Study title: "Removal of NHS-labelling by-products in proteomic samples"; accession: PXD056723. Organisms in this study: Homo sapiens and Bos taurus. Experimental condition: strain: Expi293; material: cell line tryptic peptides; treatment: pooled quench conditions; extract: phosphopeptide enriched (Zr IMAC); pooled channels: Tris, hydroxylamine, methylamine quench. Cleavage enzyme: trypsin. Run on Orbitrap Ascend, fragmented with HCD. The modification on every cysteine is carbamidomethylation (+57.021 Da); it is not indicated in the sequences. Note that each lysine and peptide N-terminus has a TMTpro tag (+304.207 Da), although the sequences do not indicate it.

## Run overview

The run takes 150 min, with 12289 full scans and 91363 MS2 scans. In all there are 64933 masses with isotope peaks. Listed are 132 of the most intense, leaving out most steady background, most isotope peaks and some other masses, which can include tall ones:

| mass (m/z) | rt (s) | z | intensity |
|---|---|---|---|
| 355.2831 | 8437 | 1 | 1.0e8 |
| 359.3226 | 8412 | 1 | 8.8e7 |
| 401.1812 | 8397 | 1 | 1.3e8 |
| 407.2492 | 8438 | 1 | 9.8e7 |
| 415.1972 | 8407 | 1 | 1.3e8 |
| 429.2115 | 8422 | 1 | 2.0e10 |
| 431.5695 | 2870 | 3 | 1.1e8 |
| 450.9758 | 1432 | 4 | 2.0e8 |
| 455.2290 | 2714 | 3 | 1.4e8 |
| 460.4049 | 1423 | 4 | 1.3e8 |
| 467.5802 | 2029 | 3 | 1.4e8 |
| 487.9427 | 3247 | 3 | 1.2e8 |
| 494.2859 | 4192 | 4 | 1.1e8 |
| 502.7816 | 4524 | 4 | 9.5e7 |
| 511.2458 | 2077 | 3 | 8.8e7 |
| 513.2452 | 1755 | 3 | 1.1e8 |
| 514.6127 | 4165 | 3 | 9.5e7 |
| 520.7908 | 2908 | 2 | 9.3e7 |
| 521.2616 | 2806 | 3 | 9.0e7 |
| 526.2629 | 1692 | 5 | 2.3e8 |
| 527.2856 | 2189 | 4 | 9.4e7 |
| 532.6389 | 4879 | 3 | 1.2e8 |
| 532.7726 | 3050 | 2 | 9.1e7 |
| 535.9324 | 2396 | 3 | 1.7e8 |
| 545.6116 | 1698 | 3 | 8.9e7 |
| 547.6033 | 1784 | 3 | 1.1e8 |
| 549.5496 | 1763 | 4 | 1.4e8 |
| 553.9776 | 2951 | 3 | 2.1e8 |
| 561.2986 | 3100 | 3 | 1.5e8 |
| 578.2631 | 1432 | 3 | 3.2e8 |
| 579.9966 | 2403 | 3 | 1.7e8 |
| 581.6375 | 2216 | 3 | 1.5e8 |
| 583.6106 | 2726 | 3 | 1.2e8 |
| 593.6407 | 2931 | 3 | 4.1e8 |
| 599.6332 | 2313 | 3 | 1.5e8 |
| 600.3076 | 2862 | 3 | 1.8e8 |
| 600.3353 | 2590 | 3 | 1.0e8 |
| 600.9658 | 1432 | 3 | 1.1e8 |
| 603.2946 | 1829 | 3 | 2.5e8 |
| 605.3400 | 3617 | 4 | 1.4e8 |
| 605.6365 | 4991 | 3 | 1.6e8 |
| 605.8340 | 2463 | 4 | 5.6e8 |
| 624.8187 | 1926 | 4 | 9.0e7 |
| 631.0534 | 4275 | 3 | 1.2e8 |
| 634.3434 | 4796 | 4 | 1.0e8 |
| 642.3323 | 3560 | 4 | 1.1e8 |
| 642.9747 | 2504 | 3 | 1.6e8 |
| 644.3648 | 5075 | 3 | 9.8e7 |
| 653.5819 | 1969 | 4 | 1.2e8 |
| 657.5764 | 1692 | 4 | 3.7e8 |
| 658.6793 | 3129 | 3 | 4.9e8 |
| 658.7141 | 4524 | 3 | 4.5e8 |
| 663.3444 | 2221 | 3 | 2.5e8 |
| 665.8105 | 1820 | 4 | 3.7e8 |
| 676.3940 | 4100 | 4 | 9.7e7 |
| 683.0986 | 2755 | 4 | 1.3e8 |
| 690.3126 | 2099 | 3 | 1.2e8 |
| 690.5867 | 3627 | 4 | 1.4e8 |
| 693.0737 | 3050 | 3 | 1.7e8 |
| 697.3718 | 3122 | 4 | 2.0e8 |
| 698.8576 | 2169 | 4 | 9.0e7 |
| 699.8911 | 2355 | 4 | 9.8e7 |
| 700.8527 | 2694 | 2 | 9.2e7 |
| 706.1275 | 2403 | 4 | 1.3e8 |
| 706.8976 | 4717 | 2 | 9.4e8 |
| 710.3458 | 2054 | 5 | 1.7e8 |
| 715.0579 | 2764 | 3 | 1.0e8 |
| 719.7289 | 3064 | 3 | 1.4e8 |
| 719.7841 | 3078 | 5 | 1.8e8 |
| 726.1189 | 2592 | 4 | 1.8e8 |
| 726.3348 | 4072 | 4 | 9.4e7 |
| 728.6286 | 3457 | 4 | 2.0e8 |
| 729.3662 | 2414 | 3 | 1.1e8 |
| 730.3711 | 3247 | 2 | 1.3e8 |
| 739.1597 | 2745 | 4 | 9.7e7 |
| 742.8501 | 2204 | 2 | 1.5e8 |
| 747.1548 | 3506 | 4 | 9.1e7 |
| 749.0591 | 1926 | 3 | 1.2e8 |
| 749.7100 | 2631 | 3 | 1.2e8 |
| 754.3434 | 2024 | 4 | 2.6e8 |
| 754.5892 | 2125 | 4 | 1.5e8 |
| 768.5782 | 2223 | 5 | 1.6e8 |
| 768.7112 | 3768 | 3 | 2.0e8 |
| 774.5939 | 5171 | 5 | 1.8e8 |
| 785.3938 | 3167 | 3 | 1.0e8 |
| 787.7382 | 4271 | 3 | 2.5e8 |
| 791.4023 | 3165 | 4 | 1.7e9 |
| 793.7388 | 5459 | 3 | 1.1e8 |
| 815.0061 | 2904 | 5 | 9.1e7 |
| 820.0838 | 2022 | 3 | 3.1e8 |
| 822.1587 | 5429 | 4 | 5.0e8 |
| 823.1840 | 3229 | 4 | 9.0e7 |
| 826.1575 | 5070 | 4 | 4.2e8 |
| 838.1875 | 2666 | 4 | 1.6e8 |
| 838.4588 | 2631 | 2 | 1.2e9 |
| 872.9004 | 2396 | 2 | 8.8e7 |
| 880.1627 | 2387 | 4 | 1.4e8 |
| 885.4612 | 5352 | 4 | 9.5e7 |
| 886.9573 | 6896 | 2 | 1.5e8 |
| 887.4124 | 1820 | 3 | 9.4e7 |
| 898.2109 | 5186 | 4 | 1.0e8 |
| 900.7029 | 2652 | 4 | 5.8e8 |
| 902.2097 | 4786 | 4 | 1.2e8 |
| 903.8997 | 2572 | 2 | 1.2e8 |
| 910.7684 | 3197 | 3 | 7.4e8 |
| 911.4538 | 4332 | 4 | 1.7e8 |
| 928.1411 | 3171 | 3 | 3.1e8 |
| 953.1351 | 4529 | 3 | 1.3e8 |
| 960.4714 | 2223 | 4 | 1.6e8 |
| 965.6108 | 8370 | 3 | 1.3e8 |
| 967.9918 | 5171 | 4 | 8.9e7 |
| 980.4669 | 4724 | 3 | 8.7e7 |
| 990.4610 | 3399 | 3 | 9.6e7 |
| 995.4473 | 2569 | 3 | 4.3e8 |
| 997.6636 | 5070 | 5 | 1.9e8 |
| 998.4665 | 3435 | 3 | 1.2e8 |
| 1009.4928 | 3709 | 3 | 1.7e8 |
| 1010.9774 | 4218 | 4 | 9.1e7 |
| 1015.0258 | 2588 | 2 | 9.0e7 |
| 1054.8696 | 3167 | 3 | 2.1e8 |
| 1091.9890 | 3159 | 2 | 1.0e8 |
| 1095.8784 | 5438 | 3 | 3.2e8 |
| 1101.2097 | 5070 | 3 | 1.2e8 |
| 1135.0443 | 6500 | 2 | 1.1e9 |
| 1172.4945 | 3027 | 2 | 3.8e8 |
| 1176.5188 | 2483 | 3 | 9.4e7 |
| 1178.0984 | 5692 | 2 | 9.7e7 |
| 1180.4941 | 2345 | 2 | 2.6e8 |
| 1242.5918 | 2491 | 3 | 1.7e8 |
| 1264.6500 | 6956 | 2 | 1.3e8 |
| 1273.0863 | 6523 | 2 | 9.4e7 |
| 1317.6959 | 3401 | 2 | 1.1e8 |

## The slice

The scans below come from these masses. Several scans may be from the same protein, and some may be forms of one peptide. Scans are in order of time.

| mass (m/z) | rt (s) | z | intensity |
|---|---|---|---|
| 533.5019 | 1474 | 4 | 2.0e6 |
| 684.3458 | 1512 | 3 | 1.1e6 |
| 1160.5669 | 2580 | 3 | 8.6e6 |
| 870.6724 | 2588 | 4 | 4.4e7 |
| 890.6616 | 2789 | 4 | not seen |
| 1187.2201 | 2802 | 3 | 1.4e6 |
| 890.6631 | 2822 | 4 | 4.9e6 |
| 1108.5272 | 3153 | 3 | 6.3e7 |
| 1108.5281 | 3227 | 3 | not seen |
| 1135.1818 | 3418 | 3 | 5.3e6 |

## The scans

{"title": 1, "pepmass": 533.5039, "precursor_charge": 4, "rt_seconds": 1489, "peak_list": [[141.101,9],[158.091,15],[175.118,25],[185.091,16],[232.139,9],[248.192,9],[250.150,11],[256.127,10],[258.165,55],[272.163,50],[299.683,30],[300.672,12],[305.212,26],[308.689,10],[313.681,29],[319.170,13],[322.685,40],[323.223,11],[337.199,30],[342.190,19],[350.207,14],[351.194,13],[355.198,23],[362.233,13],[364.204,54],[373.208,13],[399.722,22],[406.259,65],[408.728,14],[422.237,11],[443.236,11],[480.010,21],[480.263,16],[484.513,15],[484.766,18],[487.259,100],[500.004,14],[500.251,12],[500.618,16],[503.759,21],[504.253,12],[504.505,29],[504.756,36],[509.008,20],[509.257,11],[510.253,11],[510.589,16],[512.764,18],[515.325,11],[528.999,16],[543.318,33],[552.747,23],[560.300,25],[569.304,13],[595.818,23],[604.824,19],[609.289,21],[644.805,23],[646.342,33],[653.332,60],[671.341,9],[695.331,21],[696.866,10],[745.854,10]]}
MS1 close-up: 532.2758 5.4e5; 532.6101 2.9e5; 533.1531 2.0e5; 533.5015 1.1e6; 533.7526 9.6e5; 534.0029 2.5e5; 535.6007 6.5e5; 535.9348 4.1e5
Ions assigned: 175.118: y1 | 232.139: y2 | 319.170: y3 | 487.259: y5 | 406.259: b1 | 543.318: b2 | 272.163: b2++ | 322.685: b3++ | 373.208: b4++ | 408.728: b5++ | 158.091: y1-NH3 | 653.332: y7-H3PO4 | 552.747: y11-H3PO4++ | 609.289: y12-H3PO4++ | 644.805: y13-H3PO4++ | 695.331: y14-H3PO4++ | 745.854: y15-H3PO4++ | 313.681: b3-H2O++ | 364.204: b4-H2O++ | 399.722: b5-H2O++ | 515.325: a2 | 509.008: parent-H3PO4++++ | 528.999: parent-H2O++++ | 256.127: internal PAS | 305.212: intact tag | 509.257: parent-H3PO4++++ isotope
Sequences that fit:
* THTTALAGRS[Phospho]PS[Phospho]PASGR (low)
* THTT[Phospho]ALAGRS[Phospho]PSPASGR (very low)
* THTT[Phospho]ALAGRSPS[Phospho]PASGR (very low)
Localization is not certain.
From: Serine/arginine repetitive matrix protein 2 (SRRM2, Q9UQ35)

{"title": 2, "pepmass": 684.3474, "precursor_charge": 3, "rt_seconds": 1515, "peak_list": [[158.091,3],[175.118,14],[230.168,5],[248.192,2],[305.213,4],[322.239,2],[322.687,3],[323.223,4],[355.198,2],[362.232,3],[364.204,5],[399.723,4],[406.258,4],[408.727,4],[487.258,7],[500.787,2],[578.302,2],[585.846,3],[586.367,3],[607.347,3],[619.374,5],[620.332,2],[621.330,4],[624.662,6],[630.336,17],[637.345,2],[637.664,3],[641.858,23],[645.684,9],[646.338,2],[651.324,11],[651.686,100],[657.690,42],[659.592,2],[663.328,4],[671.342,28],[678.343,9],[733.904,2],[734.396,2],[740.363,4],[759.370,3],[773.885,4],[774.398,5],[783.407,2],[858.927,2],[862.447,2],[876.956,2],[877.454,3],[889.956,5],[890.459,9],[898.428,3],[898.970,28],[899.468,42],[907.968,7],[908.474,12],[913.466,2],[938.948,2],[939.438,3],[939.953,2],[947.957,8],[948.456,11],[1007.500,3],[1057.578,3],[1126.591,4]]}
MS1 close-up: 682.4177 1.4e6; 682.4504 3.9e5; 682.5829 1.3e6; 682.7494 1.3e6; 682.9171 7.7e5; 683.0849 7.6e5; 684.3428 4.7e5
Ions assigned: 175.118: y1 | 487.258: y5 | 671.342: y7 | 406.258: b1 | 322.687: b3++ | 408.727: b5++ | 500.787: b7++ | 1057.578: b8 | 607.347: b9++ | 158.091: y1-NH3 | 740.363: y8-H3PO4 | 774.398: y16-H3PO4++ | 364.204: b4-H2O++ | 399.723: b5-H2O++ | 641.858: b10-H3PO4++ | 733.904: b12-H3PO4++ | 773.885: b12-H2O++ | 651.686: parent-H3PO4+++ | 678.343: parent-H2O+++ | 305.213: intact tag
Sequences that fit:
* THTTALAGRS[Phospho]PSPASGR (high)
From: Serine/arginine repetitive matrix protein 2 (SRRM2, Q9UQ35)

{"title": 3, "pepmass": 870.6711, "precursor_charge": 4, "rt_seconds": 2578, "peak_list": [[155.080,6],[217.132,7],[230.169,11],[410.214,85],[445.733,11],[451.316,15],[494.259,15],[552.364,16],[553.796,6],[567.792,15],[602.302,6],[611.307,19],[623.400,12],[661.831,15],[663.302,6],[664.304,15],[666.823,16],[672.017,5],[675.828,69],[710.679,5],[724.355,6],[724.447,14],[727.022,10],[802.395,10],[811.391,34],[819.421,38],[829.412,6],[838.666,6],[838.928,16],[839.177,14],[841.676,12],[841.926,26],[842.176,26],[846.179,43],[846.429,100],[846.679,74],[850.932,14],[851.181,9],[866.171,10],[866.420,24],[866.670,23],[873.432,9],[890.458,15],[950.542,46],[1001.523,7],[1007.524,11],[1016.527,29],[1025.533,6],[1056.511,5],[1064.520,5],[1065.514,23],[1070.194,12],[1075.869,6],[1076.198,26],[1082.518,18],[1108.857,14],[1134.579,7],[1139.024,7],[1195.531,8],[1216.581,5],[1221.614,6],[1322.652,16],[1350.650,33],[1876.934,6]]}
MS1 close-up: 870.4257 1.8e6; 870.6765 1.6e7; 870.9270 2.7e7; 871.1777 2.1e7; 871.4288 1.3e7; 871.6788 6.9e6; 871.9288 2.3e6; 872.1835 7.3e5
Ions assigned: 451.316: y1 | 552.364: y2 | 623.400: y3 | 724.447: y4 | 950.542: y6 | 1065.514: y17++ | 710.679: y17+++ | 819.421: b5 | 410.214: b5++ | 890.458: b6 | 445.733: b6++ | 494.259: b7++ | 1134.579: b8 | 567.792: b8++ | 1221.614: b9 | 611.307: b9++ | 1350.650: b10 | 675.828: b10++ | 724.355: b11++ | 727.022: b18+++ | 553.796: y8-H3PO4++ | 1016.527: y17-H3PO4++ | 1056.511: y17-H2O++ | 802.395: b5-NH3 | 873.432: b6-NH3 | 602.302: b9-H2O++ | 666.823: b10-H2O++ | 1216.581: b21-H3PO4++ | 1322.652: a10 | 846.179: parent-H3PO4++++ | 866.171: parent-H2O++++ | 866.420: parent-NH3++++ | 155.080: internal PG | 846.429: parent-H3PO4++++ isotope | 846.679: parent-H3PO4++++ 2nd isotope | 866.670: parent-NH3++++ isotope
Sequences that fit:
* RGEGDAPFSEPGTTSTQRPSS[Phospho]PETATK (low)
* RGEGDAPFSEPGTTS[Phospho]TQRPSSPETATK (very low)
* RGEGDAPFSEPGTTSTQRPS[Phospho]SPETATK (very low)
* RGEGDAPFSEPGTT[Phospho]STQRPSSPETATK (very low)
Localization is not certain.
From: Serine/arginine repetitive matrix protein 2 (SRRM2, Q9UQ35)

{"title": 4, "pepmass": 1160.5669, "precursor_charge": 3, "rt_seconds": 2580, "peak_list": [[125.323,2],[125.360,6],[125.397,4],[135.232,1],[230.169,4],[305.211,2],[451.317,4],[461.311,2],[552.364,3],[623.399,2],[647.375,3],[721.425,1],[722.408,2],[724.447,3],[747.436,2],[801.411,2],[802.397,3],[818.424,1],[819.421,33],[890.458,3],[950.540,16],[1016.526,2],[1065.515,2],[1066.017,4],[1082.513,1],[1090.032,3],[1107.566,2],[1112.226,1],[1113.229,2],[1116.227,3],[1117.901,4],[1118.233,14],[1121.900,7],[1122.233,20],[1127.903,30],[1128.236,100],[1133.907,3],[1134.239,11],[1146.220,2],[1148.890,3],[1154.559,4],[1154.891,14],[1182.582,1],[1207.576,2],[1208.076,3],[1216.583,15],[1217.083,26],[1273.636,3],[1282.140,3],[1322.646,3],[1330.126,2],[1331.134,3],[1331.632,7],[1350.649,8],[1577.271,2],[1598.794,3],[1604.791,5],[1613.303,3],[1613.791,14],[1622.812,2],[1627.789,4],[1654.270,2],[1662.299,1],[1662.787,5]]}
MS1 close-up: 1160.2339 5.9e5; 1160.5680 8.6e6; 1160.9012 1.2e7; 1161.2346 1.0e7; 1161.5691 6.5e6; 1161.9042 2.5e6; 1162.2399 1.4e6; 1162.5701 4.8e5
Ions assigned: 451.317: y1 | 552.364: y2 | 623.399: y3 | 724.447: y4 | 950.540: y6 | 1065.515: y17++ | 1331.134: y22++ | 461.311: b1 | 647.375: b3 | 819.421: b5 | 890.458: b6 | 1350.649: b10 | 1090.032: b18++ | 1016.526: y17-H3PO4++ | 1282.140: y22-H3PO4++ | 801.411: b5-H2O | 802.397: b5-NH3 | 1216.583: b21-H3PO4++ | 1127.903: parent-H3PO4+++ | 1154.559: parent-H2O+++ | 1154.891: parent-NH3+++ | 305.211: intact tag | 1066.017: y17++ isotope | 1128.236: parent-H3PO4+++ isotope | 1217.083: b21-H3PO4++ isotope | 1331.632: y22++ isotope
Sequences that fit:
* RGEGDAPFSEPGTTSTQRPSS[Phospho]PETATK (fairly high)
* RGEGDAPFSEPGTTSTQRPS[Phospho]SPETATK (very low)
Localization is not certain.
From: Serine/arginine repetitive matrix protein 2 (SRRM2, Q9UQ35)

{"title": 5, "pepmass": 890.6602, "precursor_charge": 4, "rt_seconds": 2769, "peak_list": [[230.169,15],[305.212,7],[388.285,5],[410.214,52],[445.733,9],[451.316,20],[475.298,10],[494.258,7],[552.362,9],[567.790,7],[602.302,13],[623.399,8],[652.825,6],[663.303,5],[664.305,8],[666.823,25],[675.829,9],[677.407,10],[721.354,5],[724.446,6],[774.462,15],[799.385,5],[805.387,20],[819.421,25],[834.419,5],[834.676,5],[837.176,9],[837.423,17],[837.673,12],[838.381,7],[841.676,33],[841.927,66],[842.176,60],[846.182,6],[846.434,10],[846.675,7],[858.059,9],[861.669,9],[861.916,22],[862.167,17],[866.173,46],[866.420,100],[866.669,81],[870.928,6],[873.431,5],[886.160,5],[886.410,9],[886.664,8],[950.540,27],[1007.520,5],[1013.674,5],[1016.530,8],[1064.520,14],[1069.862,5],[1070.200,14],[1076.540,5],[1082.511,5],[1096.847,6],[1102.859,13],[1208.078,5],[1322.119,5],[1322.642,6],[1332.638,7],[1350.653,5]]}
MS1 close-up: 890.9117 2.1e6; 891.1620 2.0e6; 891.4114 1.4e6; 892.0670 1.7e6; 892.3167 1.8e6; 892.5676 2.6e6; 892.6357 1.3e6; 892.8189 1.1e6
Ions assigned: 451.316: y1 | 552.362: y2 | 623.399: y3 | 724.446: y4 | 950.540: y6 | 819.421: b5 | 410.214: b5++ | 445.733: b6++ | 494.258: b7++ | 567.790: b8++ | 1016.530: y17-H3PO4++ | 1322.119: y22-H3PO4++ | 873.431: b6-NH3 | 602.302: b9-H3PO4++ | 1332.638: b10-H3PO4 | 666.823: b10-H3PO4++ | 866.173: parent-H3PO4++++ | 886.160: parent-H2O++++ | 886.410: parent-NH3++++ | 305.212: intact tag | 866.420: parent-H3PO4++++ isotope | 866.669: parent-H3PO4++++ 2nd isotope | 886.664: parent-NH3++++ isotope
Sequences that fit:
* RGEGDAPFS[Phospho]EPGTTSTQRPSS[Phospho]PETATK (very low)
* RGEGDAPFS[Phospho]EPGTTS[Phospho]TQRPSSPETATK (very low)
* RGEGDAPFS[Phospho]EPGTTSTQRPS[Phospho]SPETATK (very low)
* RGEGDAPFS[Phospho]EPGTT[Phospho]STQRPSSPETATK (very low)
Localization is not certain.
From: Serine/arginine repetitive matrix protein 2 (SRRM2, Q9UQ35), if the peptide is right

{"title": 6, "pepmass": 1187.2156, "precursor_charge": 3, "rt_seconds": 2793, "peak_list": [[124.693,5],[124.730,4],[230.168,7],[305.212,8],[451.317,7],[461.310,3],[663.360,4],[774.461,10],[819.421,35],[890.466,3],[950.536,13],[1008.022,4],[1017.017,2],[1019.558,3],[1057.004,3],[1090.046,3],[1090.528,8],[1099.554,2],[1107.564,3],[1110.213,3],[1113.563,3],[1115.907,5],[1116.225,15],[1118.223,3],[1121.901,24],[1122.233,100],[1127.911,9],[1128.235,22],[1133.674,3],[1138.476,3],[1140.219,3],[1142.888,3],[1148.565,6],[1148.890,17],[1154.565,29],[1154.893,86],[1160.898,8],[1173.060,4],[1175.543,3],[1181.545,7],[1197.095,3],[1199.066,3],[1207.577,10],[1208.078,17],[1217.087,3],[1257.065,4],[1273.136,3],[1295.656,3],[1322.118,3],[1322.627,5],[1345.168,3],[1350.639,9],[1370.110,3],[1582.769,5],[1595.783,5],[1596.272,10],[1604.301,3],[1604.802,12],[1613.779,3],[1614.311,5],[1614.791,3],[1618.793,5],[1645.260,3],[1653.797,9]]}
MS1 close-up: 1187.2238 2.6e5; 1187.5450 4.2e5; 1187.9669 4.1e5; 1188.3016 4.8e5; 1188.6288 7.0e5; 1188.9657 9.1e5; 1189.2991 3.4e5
Ions assigned: 451.317: y1 | 950.536: y6 | 461.310: b1 | 819.421: b5 | 890.466: b6 | 1350.639: b10 | 1090.046: b18++ | 1019.558: y7-H3PO4 | 1322.118: y22-H3PO4++ | 1173.060: b20-H3PO4++ | 1154.565: parent-H3PO4+++ | 1181.545: parent-NH3+++ | 305.212: intact tag | 1154.893: parent-H3PO4+++ isotope | 1322.627: y22-H3PO4++ isotope
Sequences that fit:
* RGEGDAPFSEPGTTSTQRPS[Phospho]S[Phospho]PETATK (very low)
* RGEGDAPFSEPGTTS[Phospho]TQRPSS[Phospho]PETATK (very low)
* RGEGDAPFSEPGT[Phospho]TSTQRPSS[Phospho]PETATK (very low)
* RGEGDAPFSEPGTT[Phospho]STQRPSS[Phospho]PETATK (very low)
Localization is not certain.
From: Serine/arginine repetitive matrix protein 2 (SRRM2, Q9UQ35), if the peptide is right

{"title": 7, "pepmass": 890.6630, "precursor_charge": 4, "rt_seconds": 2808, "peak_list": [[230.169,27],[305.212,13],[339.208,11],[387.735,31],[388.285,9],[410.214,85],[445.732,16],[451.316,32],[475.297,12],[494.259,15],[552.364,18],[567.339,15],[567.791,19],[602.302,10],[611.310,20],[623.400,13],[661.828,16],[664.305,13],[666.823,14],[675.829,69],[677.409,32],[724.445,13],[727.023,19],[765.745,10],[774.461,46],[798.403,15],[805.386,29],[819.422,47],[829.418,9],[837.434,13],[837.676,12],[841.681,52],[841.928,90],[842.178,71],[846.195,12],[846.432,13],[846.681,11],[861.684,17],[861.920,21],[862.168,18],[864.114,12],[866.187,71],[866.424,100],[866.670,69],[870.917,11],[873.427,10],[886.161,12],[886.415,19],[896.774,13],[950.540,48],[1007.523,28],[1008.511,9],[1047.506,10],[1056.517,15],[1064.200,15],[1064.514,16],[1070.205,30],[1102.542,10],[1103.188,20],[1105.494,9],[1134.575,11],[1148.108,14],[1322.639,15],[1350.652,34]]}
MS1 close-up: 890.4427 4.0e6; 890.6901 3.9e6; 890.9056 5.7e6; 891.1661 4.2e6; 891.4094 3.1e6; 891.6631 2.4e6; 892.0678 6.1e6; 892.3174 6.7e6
Ions assigned: 451.316: y1 | 552.364: y2 | 623.400: y3 | 724.445: y4 | 950.540: y6 | 1105.494: y17++ | 819.422: b5 | 410.214: b5++ | 445.732: b6++ | 494.259: b7++ | 1134.575: b8 | 567.791: b8++ | 611.310: b9++ | 1350.652: b10 | 675.829: b10++ | 1056.517: y17-H3PO4++ | 873.427: b6-NH3 | 602.302: b9-H2O++ | 666.823: b10-H2O++ | 886.161: parent-H2O++++ | 886.415: parent-NH3++++ | 305.212: intact tag
Sequences that fit:
* RGEGDAPFSEPGTTS[Phospho]TQRPSS[Phospho]PETATK (very low)
* RGEGDAPFSEPGTTSTQRPS[Phospho]S[Phospho]PETATK (very low)
* RGEGDAPFSEPGTT[Phospho]STQRPSS[Phospho]PETATK (very low)
* RGEGDAPFSEPGT[Phospho]TSTQRPSS[Phospho]PETATK (very low)
Localization is not certain.
From: Serine/arginine repetitive matrix protein 2 (SRRM2, Q9UQ35), if the peptide is right

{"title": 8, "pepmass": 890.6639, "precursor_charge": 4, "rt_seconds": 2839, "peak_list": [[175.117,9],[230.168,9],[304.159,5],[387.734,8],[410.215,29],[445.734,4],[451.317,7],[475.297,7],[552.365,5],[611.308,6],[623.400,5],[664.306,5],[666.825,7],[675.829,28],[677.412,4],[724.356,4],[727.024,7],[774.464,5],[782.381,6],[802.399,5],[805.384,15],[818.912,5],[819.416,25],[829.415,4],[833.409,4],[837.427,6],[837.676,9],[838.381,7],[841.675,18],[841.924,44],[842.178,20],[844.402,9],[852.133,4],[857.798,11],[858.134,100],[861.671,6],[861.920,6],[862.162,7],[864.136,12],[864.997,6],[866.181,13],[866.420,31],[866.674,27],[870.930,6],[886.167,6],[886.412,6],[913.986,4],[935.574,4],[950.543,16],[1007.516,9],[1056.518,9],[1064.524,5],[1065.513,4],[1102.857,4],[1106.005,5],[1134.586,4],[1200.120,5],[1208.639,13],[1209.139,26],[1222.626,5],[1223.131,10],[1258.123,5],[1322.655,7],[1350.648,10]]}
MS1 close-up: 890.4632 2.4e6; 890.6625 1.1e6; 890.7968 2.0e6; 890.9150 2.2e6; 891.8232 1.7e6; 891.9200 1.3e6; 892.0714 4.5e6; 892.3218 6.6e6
Ions assigned: 451.317: y1 | 552.365: y2 | 623.400: y3 | 950.543: y6 | 819.416: b5 | 410.215: b5++ | 445.734: b6++ | 1134.586: b8 | 611.308: b9++ | 1350.648: b10 | 675.829: b10++ | 724.356: b11++ | 1056.518: y17-H3PO4++ | 802.399: b5-NH3 | 666.825: b10-H2O++ | 1322.655: a10 | 886.167: parent-H2O++++ | 886.412: parent-NH3++++
Sequences that fit:
* RGEGDAPFSEPGTTS[Phospho]TQRPSS[Phospho]PETATK (very low)
* RGEGDAPFSEPGTTSTQRPS[Phospho]S[Phospho]PETATK (very low)
* RGEGDAPFSEPGTTST[Phospho]QRPSS[Phospho]PETATK (very low)
* RGEGDAPFSEPGTT[Phospho]STQRPSS[Phospho]PETATK (very low)
Localization is not certain.
From: Serine/arginine repetitive matrix protein 2 (SRRM2, Q9UQ35), if the peptide is right

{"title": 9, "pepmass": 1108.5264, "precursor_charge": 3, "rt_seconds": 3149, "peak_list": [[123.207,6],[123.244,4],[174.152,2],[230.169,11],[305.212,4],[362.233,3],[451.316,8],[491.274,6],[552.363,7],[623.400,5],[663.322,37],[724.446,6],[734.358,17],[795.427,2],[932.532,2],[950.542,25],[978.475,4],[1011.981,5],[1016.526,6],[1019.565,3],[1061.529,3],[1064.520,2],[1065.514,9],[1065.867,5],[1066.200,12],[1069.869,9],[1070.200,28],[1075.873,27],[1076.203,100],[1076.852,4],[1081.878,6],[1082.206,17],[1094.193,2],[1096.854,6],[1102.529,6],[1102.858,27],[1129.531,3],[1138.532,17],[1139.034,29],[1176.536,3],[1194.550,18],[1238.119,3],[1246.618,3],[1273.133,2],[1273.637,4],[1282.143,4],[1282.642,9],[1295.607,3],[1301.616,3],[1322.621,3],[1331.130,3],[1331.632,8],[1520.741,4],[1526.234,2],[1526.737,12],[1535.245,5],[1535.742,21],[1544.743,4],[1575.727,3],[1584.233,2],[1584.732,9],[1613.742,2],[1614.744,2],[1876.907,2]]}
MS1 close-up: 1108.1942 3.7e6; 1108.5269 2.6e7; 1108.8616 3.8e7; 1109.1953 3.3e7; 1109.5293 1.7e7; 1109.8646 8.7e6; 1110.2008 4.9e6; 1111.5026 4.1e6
Relative to scan 4, this peptide measures about 156.12 Da lighter. Recurring here: scan 4's y1, y2, y3, y4, y6 and y22++. Shifted by that mass, divided by the ion's charge: scan 4's b10 to 1194.550 (b9 here), b18++ to 1011.981 (b17++ here).
Ions assigned: 451.316: y1 | 552.363: y2 | 623.400: y3 | 724.446: y4 | 950.542: y6 | 1301.616: y9 | 1295.607: y21++ | 1331.130: y22++ | 362.233: b1 | 491.274: b2 | 663.322: b4 | 734.358: b5 | 978.475: b7 | 1065.514: b8 | 1194.550: b9 | 1011.981: b17++ | 932.532: y6-H2O | 1019.565: y7-H3PO4 | 1016.526: y17-H3PO4++ | 1246.618: y21-H3PO4++ | 1282.143: y22-H3PO4++ | 1322.621: y22-NH3++ | 1176.536: b9-H2O | 1138.532: b20-H3PO4++ | 1075.873: parent-H3PO4+++ | 1102.529: parent-H2O+++ | 1102.858: parent-NH3+++ | 305.212: intact tag | 1076.203: parent-H3PO4+++ isotope | 1139.034: b20-H3PO4++ isotope | 1282.642: y22-H3PO4++ isotope | 1331.632: y22++ isotope
Sequences that fit:
* GEGDAPFSEPGTTSTQRPSS[Phospho]PETATK (fairly high)
From: Serine/arginine repetitive matrix protein 2 (SRRM2, Q9UQ35)

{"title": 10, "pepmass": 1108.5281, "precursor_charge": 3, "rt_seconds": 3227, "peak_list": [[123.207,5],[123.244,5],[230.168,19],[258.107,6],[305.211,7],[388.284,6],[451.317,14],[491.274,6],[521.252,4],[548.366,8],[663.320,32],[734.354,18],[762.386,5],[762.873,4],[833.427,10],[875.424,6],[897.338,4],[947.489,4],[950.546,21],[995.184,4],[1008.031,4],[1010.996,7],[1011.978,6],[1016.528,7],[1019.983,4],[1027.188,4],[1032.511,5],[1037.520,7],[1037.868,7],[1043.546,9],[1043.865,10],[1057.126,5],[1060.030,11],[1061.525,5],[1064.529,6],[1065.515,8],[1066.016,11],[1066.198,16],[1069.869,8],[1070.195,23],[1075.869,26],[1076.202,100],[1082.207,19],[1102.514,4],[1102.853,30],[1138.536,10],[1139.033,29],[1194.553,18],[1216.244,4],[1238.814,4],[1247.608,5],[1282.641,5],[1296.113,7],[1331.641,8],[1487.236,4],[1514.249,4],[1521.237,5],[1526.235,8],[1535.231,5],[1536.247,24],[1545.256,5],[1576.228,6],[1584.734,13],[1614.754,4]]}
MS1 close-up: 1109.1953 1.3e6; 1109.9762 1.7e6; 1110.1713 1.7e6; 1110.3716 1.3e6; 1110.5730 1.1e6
The same precursor as scan 9. Recurring here: scan 9's b2, b4, b5, b8, b9, b17++, y1 and y6.
Ions assigned: 451.317: y1 | 950.546: y6 | 491.274: b2 | 663.320: b4 | 734.354: b5 | 1065.515: b8 | 1194.553: b9 | 1011.978: b17++ | 1016.528: y17-H3PO4++ | 1138.536: b20-H3PO4++ | 1037.520: a8 | 1075.869: parent-H3PO4+++ | 1102.514: parent-H2O+++ | 1102.853: parent-NH3+++ | 305.211: intact tag
Sequences that fit:
* GEGDAPFSEPGTTSTQRPSS[Phospho]PETATK (medium)
* GEGDAPFSEPGTTSTQRPS[Phospho]SPETATK (very low)
Localization is not certain.
From: Serine/arginine repetitive matrix protein 2 (SRRM2, Q9UQ35)

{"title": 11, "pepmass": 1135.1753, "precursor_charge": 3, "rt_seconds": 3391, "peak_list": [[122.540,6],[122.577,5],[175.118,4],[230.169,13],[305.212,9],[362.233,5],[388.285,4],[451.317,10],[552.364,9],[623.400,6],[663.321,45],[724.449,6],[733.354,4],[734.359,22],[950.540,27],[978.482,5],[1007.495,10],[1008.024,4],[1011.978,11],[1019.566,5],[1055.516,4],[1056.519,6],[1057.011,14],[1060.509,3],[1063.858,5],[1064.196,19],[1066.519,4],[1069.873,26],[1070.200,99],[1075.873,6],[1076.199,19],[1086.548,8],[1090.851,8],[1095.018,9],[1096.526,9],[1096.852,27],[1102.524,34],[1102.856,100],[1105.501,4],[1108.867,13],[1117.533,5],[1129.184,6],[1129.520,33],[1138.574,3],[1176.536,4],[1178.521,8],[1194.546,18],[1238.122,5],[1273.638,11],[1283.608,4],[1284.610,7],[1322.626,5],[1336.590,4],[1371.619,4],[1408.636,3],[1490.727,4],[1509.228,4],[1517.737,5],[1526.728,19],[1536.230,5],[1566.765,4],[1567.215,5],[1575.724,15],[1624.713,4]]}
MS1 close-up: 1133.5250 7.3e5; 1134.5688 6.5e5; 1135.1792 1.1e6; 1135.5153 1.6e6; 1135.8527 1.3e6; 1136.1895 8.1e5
Compared with scan 9, this peptide measures about 79.95 Da heavier. The peaks in common include that scan's b7, b9, b17++, y1, y2, y3, y4 and y6.
Ions assigned: 451.317: y1 | 552.364: y2 | 623.400: y3 | 724.449: y4 | 950.540: y6 | 1117.533: y7 | 1105.501: y17++ | 362.233: b1 | 663.321: b4 | 734.359: b5 | 978.482: b7 | 1194.546: b9 | 1011.978: b17++ | 1060.509: b18++ | 1019.566: y7-H3PO4 | 1283.608: y9-H3PO4 | 1056.519: y17-H3PO4++ | 1176.536: b9-H2O | 1095.018: b19-H3PO4++ | 1178.521: b20-H3PO4++ | 1102.524: parent-H3PO4+++ | 1129.184: parent-H2O+++ | 1129.520: parent-NH3+++ | 305.212: intact tag | 1102.856: parent-H3PO4+++ isotope
Sequences that fit:
* GEGDAPFSEPGTTSTQRPS[Phospho]S[Phospho]PETATK (fairly high)
From: Serine/arginine repetitive matrix protein 2 (SRRM2, Q9UQ35)

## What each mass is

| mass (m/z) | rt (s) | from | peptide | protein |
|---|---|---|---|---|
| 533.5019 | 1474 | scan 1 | THTTALAGRS[Phospho]PS[Phospho]PASGR (site uncertain) | SRRM2 |
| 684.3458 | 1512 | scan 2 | THTTALAGRS[Phospho]PSPASGR | SRRM2 |
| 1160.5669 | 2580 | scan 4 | RGEGDAPFSEPGTTSTQRPSS[Phospho]PETATK (site uncertain) | SRRM2 |
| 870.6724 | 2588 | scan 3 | RGEGDAPFSEPGTTSTQRPSS[Phospho]PETATK (site uncertain) | SRRM2 |
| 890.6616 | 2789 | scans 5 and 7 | RGEGDAPFS[Phospho]EPGTTSTQRPSS[Phospho]PETATK (only a guess) | SRRM2, if the peptide is right |
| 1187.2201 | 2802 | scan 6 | RGEGDAPFSEPGTTSTQRPS[Phospho]S[Phospho]PETATK (only a guess) | SRRM2, if the peptide is right |
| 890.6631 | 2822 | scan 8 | RGEGDAPFSEPGTTS[Phospho]TQRPSS[Phospho]PETATK (only a guess) | SRRM2, if the peptide is right |
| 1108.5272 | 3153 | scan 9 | GEGDAPFSEPGTTSTQRPSS[Phospho]PETATK | SRRM2 |
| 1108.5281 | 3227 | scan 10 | GEGDAPFSEPGTTSTQRPSS[Phospho]PETATK (site uncertain) | SRRM2 |
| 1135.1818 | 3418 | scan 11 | GEGDAPFSEPGTTSTQRPS[Phospho]S[Phospho]PETATK | SRRM2 |

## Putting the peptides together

- Scans 1, 2, 3, 4, 9, 10 and 11: 3 peptides of Serine/arginine repetitive matrix protein 2 (SRRM2, Q9UQ35). These scans cover residues 286-329 of its 2752 residues. Scans 5, 6, 7 and 8 may belong here too.